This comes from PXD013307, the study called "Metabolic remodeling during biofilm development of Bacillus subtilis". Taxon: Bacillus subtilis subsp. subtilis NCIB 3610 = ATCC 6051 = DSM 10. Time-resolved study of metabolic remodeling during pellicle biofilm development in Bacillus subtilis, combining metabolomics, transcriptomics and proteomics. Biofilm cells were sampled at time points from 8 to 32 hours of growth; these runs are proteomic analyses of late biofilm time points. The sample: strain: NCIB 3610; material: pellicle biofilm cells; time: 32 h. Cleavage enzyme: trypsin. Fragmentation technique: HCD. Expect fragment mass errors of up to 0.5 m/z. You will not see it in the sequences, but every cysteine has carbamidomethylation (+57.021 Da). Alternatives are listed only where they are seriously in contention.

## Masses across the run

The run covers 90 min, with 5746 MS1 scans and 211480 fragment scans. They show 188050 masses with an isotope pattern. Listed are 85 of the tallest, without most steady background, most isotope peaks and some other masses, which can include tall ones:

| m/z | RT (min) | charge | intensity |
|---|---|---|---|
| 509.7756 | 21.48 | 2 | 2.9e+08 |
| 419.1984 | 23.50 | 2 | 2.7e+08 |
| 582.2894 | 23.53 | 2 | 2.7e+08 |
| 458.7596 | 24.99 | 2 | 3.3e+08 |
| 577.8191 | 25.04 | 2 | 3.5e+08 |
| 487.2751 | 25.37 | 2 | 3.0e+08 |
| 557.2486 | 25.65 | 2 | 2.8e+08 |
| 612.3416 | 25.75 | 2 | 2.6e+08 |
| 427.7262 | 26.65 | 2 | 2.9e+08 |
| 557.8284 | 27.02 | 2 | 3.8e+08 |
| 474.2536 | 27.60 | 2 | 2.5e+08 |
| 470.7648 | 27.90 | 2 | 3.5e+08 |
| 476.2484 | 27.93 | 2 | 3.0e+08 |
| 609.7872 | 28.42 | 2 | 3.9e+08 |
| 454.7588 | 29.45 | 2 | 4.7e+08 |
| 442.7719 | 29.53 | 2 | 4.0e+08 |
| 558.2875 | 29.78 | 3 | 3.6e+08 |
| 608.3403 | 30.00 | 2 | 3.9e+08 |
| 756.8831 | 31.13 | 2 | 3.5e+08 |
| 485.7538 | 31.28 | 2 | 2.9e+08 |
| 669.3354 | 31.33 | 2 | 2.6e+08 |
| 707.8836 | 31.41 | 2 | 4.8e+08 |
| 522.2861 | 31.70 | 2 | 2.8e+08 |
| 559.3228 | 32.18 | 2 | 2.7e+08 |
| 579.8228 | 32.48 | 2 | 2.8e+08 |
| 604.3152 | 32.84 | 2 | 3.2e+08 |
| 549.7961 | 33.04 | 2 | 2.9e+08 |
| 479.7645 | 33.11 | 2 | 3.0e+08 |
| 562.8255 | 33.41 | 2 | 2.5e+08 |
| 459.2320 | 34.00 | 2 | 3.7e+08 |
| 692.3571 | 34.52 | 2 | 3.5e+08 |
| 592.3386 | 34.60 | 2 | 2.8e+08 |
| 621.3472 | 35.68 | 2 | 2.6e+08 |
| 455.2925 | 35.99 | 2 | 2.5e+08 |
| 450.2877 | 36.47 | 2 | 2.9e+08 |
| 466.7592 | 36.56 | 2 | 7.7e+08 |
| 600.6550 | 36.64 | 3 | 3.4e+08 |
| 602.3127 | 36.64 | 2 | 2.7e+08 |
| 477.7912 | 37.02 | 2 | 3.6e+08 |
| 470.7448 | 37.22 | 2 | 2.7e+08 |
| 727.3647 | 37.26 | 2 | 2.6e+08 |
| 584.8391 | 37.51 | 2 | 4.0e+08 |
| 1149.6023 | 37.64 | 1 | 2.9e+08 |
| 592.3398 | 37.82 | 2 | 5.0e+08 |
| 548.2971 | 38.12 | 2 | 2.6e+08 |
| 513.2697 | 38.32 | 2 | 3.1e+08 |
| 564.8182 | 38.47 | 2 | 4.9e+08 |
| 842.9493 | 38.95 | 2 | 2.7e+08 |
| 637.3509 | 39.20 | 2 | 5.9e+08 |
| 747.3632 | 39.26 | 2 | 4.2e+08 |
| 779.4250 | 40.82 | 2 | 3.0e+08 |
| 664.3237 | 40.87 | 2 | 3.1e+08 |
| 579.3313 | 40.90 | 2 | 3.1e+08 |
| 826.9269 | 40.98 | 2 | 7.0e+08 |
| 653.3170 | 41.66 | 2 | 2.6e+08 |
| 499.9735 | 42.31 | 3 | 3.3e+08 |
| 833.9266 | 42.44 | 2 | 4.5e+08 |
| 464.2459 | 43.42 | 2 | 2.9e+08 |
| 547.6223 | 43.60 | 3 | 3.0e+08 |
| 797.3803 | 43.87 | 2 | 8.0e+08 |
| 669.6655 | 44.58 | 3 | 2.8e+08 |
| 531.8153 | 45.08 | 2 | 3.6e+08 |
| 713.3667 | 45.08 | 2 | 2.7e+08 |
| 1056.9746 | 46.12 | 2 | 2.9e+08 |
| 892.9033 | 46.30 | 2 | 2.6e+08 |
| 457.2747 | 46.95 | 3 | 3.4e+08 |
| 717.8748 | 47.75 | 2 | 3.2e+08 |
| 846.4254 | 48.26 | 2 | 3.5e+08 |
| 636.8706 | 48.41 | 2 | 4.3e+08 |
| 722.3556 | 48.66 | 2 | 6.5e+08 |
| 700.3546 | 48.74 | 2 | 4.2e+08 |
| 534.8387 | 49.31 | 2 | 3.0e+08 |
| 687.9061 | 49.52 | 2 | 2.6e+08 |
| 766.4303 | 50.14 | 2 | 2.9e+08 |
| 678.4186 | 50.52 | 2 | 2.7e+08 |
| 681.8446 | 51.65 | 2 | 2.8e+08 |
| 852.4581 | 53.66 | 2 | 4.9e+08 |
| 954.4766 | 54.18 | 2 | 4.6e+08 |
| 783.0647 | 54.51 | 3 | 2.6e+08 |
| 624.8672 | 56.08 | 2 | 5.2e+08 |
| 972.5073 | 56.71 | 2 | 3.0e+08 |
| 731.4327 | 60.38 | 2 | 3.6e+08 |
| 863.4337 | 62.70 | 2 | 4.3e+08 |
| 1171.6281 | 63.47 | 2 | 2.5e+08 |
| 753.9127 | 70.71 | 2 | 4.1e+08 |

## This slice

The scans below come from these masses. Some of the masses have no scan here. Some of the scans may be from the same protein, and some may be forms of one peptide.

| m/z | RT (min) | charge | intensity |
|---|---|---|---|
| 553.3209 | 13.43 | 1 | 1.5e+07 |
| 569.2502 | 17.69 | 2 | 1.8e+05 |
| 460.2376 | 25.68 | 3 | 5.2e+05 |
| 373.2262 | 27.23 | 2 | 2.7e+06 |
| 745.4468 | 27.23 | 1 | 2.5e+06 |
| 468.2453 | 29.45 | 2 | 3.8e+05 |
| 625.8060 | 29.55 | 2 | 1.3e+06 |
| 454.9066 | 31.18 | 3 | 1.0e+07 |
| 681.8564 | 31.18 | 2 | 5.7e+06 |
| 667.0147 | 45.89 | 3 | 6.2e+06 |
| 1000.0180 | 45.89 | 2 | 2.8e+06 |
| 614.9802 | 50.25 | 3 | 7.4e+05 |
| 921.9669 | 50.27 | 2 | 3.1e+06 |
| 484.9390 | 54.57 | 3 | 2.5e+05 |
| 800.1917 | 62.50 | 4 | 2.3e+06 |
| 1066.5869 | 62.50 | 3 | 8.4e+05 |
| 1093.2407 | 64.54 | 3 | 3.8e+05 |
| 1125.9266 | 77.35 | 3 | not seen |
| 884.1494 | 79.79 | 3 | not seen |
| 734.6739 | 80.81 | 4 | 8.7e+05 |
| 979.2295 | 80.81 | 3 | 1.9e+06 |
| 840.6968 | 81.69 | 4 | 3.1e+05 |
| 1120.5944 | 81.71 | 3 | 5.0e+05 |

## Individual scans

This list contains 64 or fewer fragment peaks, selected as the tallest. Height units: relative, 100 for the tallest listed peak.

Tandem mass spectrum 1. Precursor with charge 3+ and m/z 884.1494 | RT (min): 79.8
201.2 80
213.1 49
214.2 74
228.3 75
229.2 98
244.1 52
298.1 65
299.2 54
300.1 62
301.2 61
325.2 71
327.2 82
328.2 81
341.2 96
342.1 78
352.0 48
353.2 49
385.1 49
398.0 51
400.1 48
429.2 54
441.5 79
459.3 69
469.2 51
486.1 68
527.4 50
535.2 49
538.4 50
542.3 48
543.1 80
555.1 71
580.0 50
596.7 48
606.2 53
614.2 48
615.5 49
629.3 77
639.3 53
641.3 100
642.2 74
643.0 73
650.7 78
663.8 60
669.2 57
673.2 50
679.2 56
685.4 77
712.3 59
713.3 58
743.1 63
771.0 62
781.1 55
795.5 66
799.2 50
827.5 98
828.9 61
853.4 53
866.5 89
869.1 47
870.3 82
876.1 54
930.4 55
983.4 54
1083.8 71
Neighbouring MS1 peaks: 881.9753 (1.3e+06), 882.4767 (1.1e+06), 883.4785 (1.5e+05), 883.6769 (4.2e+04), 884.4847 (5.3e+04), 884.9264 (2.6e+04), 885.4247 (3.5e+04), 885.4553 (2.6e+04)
Match: unassigned

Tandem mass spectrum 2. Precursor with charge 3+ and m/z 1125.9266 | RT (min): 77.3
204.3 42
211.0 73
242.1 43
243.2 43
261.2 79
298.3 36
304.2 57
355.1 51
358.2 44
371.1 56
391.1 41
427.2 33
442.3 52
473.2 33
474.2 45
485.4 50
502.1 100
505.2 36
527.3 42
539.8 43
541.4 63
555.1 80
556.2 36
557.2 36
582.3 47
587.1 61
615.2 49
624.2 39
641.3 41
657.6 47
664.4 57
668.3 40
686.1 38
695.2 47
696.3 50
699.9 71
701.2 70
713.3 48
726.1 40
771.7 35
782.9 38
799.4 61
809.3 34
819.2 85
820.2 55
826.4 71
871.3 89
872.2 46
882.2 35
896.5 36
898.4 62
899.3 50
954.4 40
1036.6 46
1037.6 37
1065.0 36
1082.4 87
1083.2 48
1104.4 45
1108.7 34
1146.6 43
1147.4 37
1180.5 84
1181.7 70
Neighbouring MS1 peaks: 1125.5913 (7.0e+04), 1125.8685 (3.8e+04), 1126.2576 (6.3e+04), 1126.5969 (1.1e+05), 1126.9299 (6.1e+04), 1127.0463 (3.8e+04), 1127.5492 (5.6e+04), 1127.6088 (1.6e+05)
Match: IALQELSAPLIPVFENITVM[Oxidation]PLVGTIDT[Phospho]ER
Posterior probability: 95%
Protein: RsbT co-antagonist protein RsbRA (rsbRA, P42409)
Matched peaks: 298.3 = b3 | 304.2 = y2 | 555.1 = b5 | 556.2 = b5 13C | 615.2 = y5-98 or y11-98^2 | 668.3 = b6 | 713.3 = y5 | 826.4 = b8 | 871.3 = y7 | 872.2 = y7 13C | 1036.6 = b10 | 1037.6 = b10 13C | 1180.5 = y10

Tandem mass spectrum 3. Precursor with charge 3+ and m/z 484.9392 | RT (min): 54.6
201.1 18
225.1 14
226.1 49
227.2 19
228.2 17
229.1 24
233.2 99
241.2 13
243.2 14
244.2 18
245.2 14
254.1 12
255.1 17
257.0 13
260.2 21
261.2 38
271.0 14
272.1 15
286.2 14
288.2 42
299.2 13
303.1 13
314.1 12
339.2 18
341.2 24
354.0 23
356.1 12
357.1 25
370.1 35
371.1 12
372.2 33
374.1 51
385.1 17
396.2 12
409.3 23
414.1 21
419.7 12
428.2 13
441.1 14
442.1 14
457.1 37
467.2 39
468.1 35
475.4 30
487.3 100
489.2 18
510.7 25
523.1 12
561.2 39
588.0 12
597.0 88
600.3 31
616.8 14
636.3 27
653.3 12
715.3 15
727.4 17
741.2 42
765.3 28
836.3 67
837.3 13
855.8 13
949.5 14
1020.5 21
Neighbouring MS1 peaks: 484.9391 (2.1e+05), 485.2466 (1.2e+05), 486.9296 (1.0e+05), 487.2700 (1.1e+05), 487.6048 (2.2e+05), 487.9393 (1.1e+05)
Match: FLATALAEFWKR
Posterior probability: 99%
Protein: RsbT co-antagonist protein RsbRA (rsbRA, P42409)
Matched peaks: 233.2 = a2 | 261.2 = b2 | 303.1 = y2 | 314.1 = b3-18 | 409.3 = b8^2 | 475.4 = y7^2 | 489.2 = y3 | 510.7 = y8^2 | 561.2 = y9^2 | 597.0 = y10^2 | 636.3 = y4 | 653.3 = y11^2 | 765.3 = y5 | 836.3 = y6 | 837.3 = y6 13C | 949.5 = y7 | 1020.5 = y8

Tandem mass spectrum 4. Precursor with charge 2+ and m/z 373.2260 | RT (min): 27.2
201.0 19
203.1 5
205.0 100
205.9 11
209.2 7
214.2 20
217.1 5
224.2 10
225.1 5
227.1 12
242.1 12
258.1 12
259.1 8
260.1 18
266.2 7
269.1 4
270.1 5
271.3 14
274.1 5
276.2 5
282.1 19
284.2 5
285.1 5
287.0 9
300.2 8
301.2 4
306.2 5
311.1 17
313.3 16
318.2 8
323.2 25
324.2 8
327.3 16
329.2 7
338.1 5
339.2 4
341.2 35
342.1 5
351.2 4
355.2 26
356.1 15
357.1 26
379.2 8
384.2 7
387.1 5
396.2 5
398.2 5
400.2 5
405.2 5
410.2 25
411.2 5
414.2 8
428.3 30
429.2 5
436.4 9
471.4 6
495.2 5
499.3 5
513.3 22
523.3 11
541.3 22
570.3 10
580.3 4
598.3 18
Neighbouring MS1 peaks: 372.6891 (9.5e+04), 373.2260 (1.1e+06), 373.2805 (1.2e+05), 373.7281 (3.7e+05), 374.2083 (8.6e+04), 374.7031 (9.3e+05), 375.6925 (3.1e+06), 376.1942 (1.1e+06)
Match: KIVSLGE
Posterior probability: 95%
Protein: RsbT co-antagonist protein RsbRA (rsbRA, P42409)
Matched peaks: 205.0 = y2 | 214.2 = a2 | 224.2 = b2-18 | 242.1 = b2 | 313.3 = a3 | 318.2 = y3 | 323.2 = b3-18 | 341.2 = b3 | 387.1 = y4-18 | 405.2 = y4 | 410.2 = b4-18 | 428.3 = b4 | 429.2 = b4 13C | 523.3 = b5-18 | 541.3 = b5 | 580.3 = b6-18 | 598.3 = b6

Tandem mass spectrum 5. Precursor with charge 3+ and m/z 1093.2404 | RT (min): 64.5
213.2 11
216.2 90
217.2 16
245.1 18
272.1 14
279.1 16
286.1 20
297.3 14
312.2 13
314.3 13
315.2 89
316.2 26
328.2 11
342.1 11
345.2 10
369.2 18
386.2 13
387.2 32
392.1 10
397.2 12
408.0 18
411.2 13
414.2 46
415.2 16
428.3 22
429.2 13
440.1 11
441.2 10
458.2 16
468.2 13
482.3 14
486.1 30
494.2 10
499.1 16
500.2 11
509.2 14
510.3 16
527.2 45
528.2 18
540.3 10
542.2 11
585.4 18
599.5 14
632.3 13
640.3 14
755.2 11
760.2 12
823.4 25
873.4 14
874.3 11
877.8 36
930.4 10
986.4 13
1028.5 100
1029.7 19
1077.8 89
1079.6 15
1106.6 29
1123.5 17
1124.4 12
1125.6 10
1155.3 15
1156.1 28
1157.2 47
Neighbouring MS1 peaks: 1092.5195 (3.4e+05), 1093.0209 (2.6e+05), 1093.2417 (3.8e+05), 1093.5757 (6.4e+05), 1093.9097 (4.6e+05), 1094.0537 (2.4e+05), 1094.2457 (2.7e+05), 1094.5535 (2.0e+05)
Match: SQVVLIDITGVPVVDT[Phospho]MVAHHIIQASEAVR
Posterior probability: 75%
Next best: other (25%)
Protein: RsbT co-antagonist protein RsbRA (rsbRA, P42409), if the peptide is right
Matched peaks: 216.2 = b2 | 315.2 = b3 | 345.2 = y3 | 386.2 = a4 | 414.2 = b4 | 415.2 = b4 13C | 509.2 = b5-18 | 510.3 = b5-17 | 527.2 = b5 | 528.2 = b5 13C | 632.3 = y6 | 640.3 = b6 | 760.2 = y7 | 873.4 = y8 | 986.4 = y9 | 1028.5 = y18^2 | 1077.8 = b20^2 or y20-98^2 | 1123.5 = y10 | 1124.4 = y10 13C | 1155.3 = y21^2

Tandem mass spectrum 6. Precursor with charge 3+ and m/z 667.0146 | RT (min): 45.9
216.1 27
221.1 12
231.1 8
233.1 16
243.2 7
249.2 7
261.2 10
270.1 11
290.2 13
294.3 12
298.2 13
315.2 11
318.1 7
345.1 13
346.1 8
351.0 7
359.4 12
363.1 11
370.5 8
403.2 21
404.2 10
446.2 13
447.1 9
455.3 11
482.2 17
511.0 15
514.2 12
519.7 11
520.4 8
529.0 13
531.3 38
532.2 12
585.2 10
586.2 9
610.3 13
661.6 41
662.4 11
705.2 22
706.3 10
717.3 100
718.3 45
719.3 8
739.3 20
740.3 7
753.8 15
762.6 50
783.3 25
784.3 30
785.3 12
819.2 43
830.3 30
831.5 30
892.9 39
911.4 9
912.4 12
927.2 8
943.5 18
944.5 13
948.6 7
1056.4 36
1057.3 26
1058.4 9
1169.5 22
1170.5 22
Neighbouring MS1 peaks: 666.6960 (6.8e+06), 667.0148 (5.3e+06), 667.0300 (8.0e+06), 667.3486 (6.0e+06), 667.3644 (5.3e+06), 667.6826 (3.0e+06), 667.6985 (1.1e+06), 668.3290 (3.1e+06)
Match: RLPDQESTELIWQIDR
Posterior probability: 99%
Protein: RsbT co-antagonist protein RsbRA (rsbRA, P42409)
Matched peaks: 270.1 = b2 | 290.2 = y2 | 403.2 = y3 | 455.3 = b8-18^2 | 482.2 = b4 | 514.2 = y4-17 | 519.7 = b9-18^2 | 531.3 = y4 | 532.2 = y4 13C | 585.2 = b10^2 | 610.3 = b5 | 717.3 = y5 | 718.3 = y5 13C | 739.3 = b6 | 740.3 = b6 13C | 830.3 = y6 | 943.5 = y7 | 944.5 = y7 13C | 1056.4 = b9 | 1057.3 = b9 13C | 1169.5 = b10

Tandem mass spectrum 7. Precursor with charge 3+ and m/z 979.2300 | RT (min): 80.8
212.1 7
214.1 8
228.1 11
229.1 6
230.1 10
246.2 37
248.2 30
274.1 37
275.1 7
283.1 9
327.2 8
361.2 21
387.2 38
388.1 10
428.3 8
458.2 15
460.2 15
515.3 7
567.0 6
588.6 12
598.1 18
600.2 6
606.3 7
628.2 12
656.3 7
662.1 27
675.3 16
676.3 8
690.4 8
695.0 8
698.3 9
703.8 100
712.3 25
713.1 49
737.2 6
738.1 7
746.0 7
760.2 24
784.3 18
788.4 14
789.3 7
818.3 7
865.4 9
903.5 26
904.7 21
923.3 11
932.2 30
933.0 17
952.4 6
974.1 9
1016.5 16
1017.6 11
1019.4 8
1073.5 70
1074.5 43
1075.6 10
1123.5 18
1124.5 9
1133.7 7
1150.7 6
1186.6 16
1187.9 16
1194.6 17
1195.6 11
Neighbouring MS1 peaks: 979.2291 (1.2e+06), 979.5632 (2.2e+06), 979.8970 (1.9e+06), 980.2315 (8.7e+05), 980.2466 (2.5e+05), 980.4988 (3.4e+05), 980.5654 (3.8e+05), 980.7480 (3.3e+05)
Match: CLLAGIRPEIAQTIVNLGIDLSQVITK
Posterior probability: 99%
Protein: RsbT co-antagonist protein RsbRA (rsbRA, P42409)
Matched peaks: 230.1 = y2-18 | 246.2 = a2 | 248.2 = y2 | 274.1 = b2 | 361.2 = y3 | 387.2 = b3 | 388.1 = b3 13C | 458.2 = b4 | 460.2 = y4 | 515.3 = b5 | 598.1 = b11^2 | 628.2 = b6 | 662.1 = b12^2 | 675.3 = y6 | 676.3 = y6 13C | 703.8 = b13-18^2 or b13-17^2 | 712.3 = b13^2 | 784.3 = b7 | 788.4 = y7 | 789.3 = y7 13C | 818.3 = b15^2 | 903.5 = y8 | 932.2 = b17^2 | 1016.5 = y9 | 1017.6 = y9 13C | 1073.5 = y10 | 1123.5 = b10 | 1124.5 = b10 13C | 1186.6 = y11 | 1194.6 = b11 | 1195.6 = b11 13C

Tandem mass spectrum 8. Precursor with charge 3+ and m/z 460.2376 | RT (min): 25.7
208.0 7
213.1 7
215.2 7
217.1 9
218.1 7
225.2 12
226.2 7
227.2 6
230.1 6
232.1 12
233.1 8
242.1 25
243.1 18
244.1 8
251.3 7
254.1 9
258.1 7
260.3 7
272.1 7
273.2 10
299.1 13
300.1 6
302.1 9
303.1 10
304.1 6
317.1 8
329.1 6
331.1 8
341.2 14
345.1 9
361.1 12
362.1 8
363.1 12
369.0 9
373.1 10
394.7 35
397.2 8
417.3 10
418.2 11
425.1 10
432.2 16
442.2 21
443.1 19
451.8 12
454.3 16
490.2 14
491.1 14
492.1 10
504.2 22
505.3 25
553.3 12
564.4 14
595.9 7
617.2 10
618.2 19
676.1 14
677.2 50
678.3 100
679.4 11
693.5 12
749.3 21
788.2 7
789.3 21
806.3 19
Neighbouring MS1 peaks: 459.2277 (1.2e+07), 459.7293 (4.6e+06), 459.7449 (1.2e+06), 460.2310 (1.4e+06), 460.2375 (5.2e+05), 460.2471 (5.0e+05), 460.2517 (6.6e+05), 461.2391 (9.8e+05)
Match: GIQTALEM[Oxidation]TDRK
Posterior probability: 90%
Protein: RsbT co-antagonist protein RsbRA (rsbRA, P42409)
Matched peaks: 299.1 = b3 | 303.1 = y2 | 418.2 = y3 | 490.2 = y8^2 | 595.9 = y10-18^2

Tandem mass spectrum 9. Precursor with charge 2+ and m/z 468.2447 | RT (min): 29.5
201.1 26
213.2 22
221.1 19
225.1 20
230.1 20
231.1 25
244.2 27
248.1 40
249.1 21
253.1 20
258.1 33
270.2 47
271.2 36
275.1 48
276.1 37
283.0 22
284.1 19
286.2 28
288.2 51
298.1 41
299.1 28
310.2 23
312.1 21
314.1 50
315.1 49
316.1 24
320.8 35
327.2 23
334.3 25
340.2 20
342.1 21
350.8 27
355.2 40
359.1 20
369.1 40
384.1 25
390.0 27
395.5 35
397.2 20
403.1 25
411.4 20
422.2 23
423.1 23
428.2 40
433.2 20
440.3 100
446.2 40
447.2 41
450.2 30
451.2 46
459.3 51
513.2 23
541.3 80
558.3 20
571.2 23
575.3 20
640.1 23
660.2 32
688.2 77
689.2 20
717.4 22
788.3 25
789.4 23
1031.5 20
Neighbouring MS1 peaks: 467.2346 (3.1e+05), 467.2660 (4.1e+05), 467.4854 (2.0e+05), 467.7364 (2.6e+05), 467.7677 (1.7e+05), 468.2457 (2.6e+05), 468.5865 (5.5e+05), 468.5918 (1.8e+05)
Match: FADLVNEK
Posterior probability: 90%
Protein: C4-dicarboxylate-binding protein DctB (dctB, P96600)
Matched peaks: 201.1 = b2-18 | 334.3 = b3 | 390.0 = y3 | 447.2 = b4 | 459.3 = p-18^2 | 660.2 = b6 | 717.4 = y6 | 788.3 = y7

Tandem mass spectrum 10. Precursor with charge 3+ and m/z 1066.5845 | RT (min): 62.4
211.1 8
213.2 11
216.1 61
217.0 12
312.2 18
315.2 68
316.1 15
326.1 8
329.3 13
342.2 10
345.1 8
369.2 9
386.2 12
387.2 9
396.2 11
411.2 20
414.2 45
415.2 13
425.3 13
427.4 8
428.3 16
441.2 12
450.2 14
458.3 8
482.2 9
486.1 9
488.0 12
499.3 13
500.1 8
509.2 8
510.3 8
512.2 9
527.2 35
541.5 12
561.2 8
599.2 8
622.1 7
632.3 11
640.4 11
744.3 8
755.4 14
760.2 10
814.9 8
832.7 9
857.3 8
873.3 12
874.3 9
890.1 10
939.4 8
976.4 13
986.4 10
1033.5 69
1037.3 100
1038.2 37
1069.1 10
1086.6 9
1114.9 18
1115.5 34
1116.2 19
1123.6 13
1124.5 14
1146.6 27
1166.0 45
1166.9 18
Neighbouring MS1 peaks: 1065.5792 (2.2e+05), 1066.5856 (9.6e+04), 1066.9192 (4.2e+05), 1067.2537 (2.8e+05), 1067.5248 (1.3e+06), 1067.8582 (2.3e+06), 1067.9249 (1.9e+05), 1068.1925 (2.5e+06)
Match: SQVVLIDITGVPVVDTMVAHHIIQASEAVR
Posterior probability: 99%
Protein: RsbT co-antagonist protein RsbRA (rsbRA, P42409)
Matched peaks: 216.1 = b2 | 315.2 = b3 | 345.1 = y3 | 396.2 = b4-18 | 414.2 = b4 | 415.2 = b4 13C | 499.3 = a5 | 509.2 = b5-18 | 527.2 = b5 | 561.2 = y5 | 632.3 = y6 | 640.4 = b6 | 755.4 = b7 | 939.4 = y17^2 | 1037.3 = y19^2 | 1086.6 = y20^2 | 1115.5 = y21^2 | 1123.6 = y10 | 1166.0 = y22^2

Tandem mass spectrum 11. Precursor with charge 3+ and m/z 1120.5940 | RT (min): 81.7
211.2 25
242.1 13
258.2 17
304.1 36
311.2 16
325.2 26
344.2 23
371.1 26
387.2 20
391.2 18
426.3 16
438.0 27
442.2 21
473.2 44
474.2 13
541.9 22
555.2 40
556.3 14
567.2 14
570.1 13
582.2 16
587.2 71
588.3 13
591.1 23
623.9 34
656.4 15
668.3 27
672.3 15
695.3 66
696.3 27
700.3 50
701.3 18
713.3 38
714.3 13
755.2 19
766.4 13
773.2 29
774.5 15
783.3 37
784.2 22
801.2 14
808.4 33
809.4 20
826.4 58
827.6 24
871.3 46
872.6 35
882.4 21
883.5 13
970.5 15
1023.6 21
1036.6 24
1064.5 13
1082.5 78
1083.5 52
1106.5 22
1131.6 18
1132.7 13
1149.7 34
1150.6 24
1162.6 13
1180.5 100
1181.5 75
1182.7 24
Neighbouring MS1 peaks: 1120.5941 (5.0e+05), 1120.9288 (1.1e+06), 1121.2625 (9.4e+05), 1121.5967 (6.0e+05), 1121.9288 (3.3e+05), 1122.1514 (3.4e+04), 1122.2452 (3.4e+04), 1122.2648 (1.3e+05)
Compared with scan 2, the neutral mass is about 16.00 Da lighter. Recurring here: scan 2's b5, b6, b8, b10, y2, y5, y7 and y10.
Match: IALQELSAPLIPVFENITVMPLVGTIDT[Phospho]ER
Posterior probability: 95%
Protein: RsbT co-antagonist protein RsbRA (rsbRA, P42409)
Matched peaks: 304.1 = y2 | 387.2 = y3-98 or y7-98^2 | 426.3 = b4 | 555.2 = b5 | 556.3 = b5 13C | 582.2 = y4-18 | 656.4 = y11^2 | 668.3 = b6 | 695.3 = y5-18 | 696.3 = y5-18 13C | 713.3 = y5 | 714.3 = y5 13C | 755.2 = b7 | 773.2 = y7-98 | 808.4 = b8-18 | 826.4 = b8 | 827.6 = b8 13C | 871.3 = y7 | 970.5 = y8 | 1036.6 = b10 | 1082.5 = y10-98 | 1106.5 = y19^2 | 1131.6 = b11-18 | 1149.7 = b11 | 1150.6 = b11 13C | 1162.6 = y20^2 or y10-18 | 1180.5 = y10 | 1181.5 = y10 13C

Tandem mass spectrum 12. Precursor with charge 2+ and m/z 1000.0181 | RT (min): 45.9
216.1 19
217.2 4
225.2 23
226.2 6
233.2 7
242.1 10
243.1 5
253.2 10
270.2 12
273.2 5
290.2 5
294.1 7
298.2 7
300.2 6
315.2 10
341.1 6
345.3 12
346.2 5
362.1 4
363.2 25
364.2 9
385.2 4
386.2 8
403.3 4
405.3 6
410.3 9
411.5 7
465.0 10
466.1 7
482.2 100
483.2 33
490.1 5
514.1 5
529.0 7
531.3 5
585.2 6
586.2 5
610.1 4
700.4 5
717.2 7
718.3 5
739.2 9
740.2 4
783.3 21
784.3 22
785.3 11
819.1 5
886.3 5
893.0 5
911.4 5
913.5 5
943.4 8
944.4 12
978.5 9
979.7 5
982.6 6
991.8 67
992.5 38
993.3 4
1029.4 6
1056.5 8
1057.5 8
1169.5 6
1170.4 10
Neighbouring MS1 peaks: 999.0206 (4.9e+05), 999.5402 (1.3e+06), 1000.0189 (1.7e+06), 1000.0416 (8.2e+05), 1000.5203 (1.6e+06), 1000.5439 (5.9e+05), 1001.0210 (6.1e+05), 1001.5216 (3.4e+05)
Same neutral mass as scan 6, at another charge and at about the same time. Shared peaks include that scan's b6, b9, b10, y2, y3, y4, y5 and y7.
Match: RLPDQESTELIWQIDR
Posterior probability: 99%
Protein: RsbT co-antagonist protein RsbRA (rsbRA, P42409)
Matched peaks: 242.1 = a2 | 253.2 = b2-17 | 270.2 = b2 | 273.2 = y2-17 | 290.2 = y2 | 385.2 = y3-18 | 386.2 = y3-17 | 403.3 = y3 | 465.0 = b4-17 | 482.2 = b4 | 483.2 = b4 13C | 514.1 = y4-17 | 531.3 = y4 | 717.2 = y5 | 739.2 = b6 | 740.2 = b6 13C | 943.4 = y7 | 991.8 = p-17^2 | 1056.5 = b9 | 1169.5 = b10

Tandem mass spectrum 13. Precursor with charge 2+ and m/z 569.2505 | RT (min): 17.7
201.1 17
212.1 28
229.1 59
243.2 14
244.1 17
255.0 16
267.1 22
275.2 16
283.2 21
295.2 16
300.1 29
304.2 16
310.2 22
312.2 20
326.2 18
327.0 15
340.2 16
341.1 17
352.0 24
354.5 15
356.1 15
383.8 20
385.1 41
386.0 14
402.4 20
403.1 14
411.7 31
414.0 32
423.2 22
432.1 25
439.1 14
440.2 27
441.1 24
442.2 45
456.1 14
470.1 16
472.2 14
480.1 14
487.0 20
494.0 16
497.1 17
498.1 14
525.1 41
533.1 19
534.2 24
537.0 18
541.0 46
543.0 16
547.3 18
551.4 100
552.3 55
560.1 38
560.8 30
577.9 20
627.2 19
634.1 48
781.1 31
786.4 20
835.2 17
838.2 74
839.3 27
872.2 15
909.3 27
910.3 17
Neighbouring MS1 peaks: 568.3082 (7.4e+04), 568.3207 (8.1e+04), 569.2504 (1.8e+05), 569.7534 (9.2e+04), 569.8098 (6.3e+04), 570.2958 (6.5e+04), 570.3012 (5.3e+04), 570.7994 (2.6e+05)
Match: NNAGFSDQER
Posterior probability: 99%
Protein: Exodeoxyribonuclease (exoA, P37454)
Matched peaks: 201.1 = a2 | 212.1 = b2-17 | 229.1 = b2 | 300.1 = b3 | 304.2 = y2 | 432.1 = y3 | 487.0 = b5-17 | 547.3 = y4 | 560.1 = p-18^2 | 634.1 = y5 | 781.1 = y6 | 838.2 = y7 | 839.3 = y7 13C | 909.3 = y8 | 910.3 = y8 13C

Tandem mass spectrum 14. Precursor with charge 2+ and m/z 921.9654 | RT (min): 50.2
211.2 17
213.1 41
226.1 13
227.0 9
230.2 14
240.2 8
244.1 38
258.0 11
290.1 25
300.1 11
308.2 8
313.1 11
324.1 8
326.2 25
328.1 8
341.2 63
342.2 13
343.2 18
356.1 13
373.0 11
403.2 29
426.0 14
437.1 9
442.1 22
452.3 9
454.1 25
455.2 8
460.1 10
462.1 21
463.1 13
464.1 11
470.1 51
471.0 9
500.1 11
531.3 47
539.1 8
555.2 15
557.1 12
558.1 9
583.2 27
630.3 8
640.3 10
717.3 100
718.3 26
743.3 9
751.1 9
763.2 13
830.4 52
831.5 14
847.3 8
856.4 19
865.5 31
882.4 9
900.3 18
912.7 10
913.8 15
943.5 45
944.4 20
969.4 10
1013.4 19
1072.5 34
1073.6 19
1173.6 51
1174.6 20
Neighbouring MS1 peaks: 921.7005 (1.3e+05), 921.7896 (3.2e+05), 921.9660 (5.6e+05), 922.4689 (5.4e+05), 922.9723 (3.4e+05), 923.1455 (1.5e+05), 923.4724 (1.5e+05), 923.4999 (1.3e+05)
Relative to scan 12, this peptide measures about 156.11 Da lighter. The peaks in common include that scan's y2, y3, y4, y5 and y7. Shifted by that mass: scan 12's b4 to 326.2 (b3 here), b6 to 583.2 (b5 here), b9 to 900.3 (b8 here), b10 to 1013.4 (b9 here).
Match: LPDQESTELIWQIDR
Posterior probability: 99%
Protein: RsbT co-antagonist protein RsbRA (rsbRA, P42409)
Matched peaks: 290.1 = y2 | 308.2 = b3-18 | 326.2 = b3 | 403.2 = y3 | 437.1 = b4-17 | 454.1 = b4 | 455.2 = b4 13C | 531.3 = y4 | 555.2 = a5 | 583.2 = b5 | 717.3 = y5 | 718.3 = y5 13C | 743.3 = a7 | 830.4 = y6 | 831.5 = y6 13C | 865.5 = y14^2 | 882.4 = b8-18 | 900.3 = b8 | 943.5 = y7 | 944.4 = y7 13C | 1013.4 = b9 | 1072.5 = y8 | 1073.6 = y8 13C | 1173.6 = y9 | 1174.6 = y9 13C

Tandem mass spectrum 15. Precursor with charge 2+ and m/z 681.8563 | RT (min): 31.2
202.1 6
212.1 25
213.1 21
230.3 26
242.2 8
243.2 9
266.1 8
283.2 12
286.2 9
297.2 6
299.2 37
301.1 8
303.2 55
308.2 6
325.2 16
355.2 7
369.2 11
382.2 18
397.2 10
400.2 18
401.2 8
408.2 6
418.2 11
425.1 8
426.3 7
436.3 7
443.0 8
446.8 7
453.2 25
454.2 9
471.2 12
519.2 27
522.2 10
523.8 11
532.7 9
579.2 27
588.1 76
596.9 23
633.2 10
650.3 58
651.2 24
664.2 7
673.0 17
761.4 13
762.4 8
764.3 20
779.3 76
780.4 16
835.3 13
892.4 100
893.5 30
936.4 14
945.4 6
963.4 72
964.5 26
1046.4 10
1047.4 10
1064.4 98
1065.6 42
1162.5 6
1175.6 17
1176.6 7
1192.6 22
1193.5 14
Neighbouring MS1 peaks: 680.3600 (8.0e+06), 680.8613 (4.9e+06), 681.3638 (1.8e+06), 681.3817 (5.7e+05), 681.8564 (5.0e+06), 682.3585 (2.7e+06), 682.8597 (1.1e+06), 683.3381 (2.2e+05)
Compared with scan 8, the neutral mass is about 15.99 Da lighter. The peaks in common include scan 8's b3, y2 and y3.
Match: GIQTALEMTDRK
Posterior probability: 99%
Protein: RsbT co-antagonist protein RsbRA (rsbRA, P42409)
Matched peaks: 286.2 = y2-17 | 299.2 = b3 | 303.2 = y2 | 382.2 = b4-18 | 400.2 = b4 | 418.2 = y3 | 446.8 = y7^2 | 453.2 = b5-18 | 471.2 = b5 | 519.2 = y4 | 523.8 = y9-18^2 | 532.7 = y9^2 | 596.9 = y10^2 | 650.3 = y5 | 651.2 = y5 13C | 673.0 = p-18^2 | 779.3 = y6 | 780.4 = y6 13C | 892.4 = y7 | 893.5 = y7 13C | 963.4 = y8 | 964.5 = y8 13C | 1064.4 = y9 | 1065.6 = y9 13C | 1175.6 = y10-17 | 1176.6 = y10-17 13C | 1192.6 = y10 | 1193.5 = y10 13C

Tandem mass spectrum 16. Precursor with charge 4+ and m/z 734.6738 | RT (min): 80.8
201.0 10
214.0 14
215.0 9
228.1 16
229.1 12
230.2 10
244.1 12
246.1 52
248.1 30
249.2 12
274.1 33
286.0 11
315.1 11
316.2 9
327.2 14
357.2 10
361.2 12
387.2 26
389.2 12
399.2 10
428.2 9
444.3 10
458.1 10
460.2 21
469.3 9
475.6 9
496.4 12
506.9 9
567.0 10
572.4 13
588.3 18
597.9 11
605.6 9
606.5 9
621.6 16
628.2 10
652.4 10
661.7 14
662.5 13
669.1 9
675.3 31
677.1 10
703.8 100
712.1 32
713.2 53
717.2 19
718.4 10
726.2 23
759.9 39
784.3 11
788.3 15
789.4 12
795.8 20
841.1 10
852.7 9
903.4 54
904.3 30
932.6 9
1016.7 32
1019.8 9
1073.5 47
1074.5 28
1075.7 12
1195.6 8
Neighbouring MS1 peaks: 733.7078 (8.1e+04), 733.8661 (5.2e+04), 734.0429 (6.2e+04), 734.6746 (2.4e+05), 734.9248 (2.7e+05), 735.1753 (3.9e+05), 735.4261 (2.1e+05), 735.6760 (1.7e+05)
The same neutral mass as scan 7, at another charge and at about the same time. Shared peaks include scan 7's y2, y3, y4, y6, y7, y8, y9 and y10.
Match: CLLAGIRPEIAQTIVNLGIDLSQVITK
Posterior probability: 99%
Protein: RsbT co-antagonist protein RsbRA (rsbRA, P42409)
Matched peaks: 246.1 = a2 | 248.1 = y2 | 274.1 = b2 | 361.2 = y3 | 387.2 = b3 | 460.2 = y4 | 588.3 = y5 | 597.9 = b11^2 | 675.3 = y6 | 703.8 = b13-18^2 or b13-17^2 | 712.1 = b13^2 | 759.9 = b14-18^2 | 784.3 = b7 | 788.3 = y7 | 903.4 = y8 | 904.3 = y8 13C | 1016.7 = y9 | 1073.5 = y10

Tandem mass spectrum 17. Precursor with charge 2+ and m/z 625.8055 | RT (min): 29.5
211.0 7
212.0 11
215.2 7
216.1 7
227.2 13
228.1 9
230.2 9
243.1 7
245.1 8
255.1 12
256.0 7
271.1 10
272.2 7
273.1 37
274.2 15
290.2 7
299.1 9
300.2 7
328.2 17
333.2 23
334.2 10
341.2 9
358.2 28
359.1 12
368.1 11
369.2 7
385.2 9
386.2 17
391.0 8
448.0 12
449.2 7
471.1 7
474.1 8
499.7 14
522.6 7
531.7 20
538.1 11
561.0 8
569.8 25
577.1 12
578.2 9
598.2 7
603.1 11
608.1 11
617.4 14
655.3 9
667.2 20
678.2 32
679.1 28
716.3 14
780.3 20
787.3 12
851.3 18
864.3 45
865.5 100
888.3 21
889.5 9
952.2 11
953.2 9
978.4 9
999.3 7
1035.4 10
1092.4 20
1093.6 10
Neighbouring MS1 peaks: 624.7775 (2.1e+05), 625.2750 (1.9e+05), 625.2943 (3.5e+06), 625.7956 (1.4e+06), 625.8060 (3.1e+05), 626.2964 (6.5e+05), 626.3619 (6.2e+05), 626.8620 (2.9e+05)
Against scan 15, this peptide measures about 112.10 Da lighter. Recurring here: scan 15's b3 and b5. Shifted by that mass: that scan's y5 to 538.1 (y4 here), y6 to 667.2 (y5 here), y7 to 780.3 (y6 here), y8 to 851.3 (y7 here), y9 to 952.2 (y8 here).
Match: GIQTALEM[Oxidation]TDR
Posterior probability: 99%
Protein: RsbT co-antagonist protein RsbRA (rsbRA, P42409)
Matched peaks: 271.1 = a3 | 273.1 = y2-17 | 290.2 = y2 | 299.1 = b3 | 391.0 = y3 | 471.1 = b5 | 538.1 = y4 | 667.2 = y5 | 780.3 = y6 | 851.3 = y7 | 952.2 = y8

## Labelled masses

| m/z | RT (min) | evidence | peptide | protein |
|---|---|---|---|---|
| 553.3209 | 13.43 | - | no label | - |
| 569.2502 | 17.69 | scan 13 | NNAGFSDQER | exoA |
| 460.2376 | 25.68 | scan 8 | GIQTALEM[Oxidation]TDRK | rsbRA |
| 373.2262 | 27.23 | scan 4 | KIVSLGE | rsbRA |
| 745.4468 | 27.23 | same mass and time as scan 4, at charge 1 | KIVSLGE | rsbRA |
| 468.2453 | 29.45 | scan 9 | FADLVNEK | dctB |
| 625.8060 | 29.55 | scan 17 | GIQTALEM[Oxidation]TDR | rsbRA |
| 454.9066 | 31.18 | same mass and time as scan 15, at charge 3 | GIQTALEMTDRK | rsbRA |
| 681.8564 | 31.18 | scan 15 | GIQTALEMTDRK | rsbRA |
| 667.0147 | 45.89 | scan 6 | RLPDQESTELIWQIDR | rsbRA |
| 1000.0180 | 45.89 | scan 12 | RLPDQESTELIWQIDR | rsbRA |
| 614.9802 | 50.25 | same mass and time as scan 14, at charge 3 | LPDQESTELIWQIDR | rsbRA |
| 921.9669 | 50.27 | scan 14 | LPDQESTELIWQIDR | rsbRA |
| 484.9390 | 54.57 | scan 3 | FLATALAEFWKR | rsbRA |
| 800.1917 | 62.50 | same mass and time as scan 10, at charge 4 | SQVVLIDITGVPVVDTMVAHHIIQASEAVR | rsbRA |
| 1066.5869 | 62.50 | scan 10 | SQVVLIDITGVPVVDTMVAHHIIQASEAVR | rsbRA |
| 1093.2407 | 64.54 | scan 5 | SQVVLIDITGVPVVDT[Phospho]MVAHHIIQASEAVR (uncertain) | rsbRA, if the peptide is right |
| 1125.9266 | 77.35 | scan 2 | IALQELSAPLIPVFENITVM[Oxidation]PLVGTIDT[Phospho]ER | rsbRA |
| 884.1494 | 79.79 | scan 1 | no label | - |
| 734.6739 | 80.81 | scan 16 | CLLAGIRPEIAQTIVNLGIDLSQVITK | rsbRA |
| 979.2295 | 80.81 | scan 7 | CLLAGIRPEIAQTIVNLGIDLSQVITK | rsbRA |
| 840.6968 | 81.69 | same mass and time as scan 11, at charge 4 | IALQELSAPLIPVFENITVMPLVGTIDT[Phospho]ER | rsbRA |
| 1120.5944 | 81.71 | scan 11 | IALQELSAPLIPVFENITVMPLVGTIDT[Phospho]ER | rsbRA |

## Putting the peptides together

- Scans 2, 3, 4, 6, 7, 8, 10, 11, 12, 14, 15, 16 and 17: 9 peptides of RsbT co-antagonist protein RsbRA (rsbRA, P42409). These scans cover residues 83-94, 103-118, 144-173, 190-219, 225-251 and 257-274 of its 274 residues. Scan 5 may belong here too.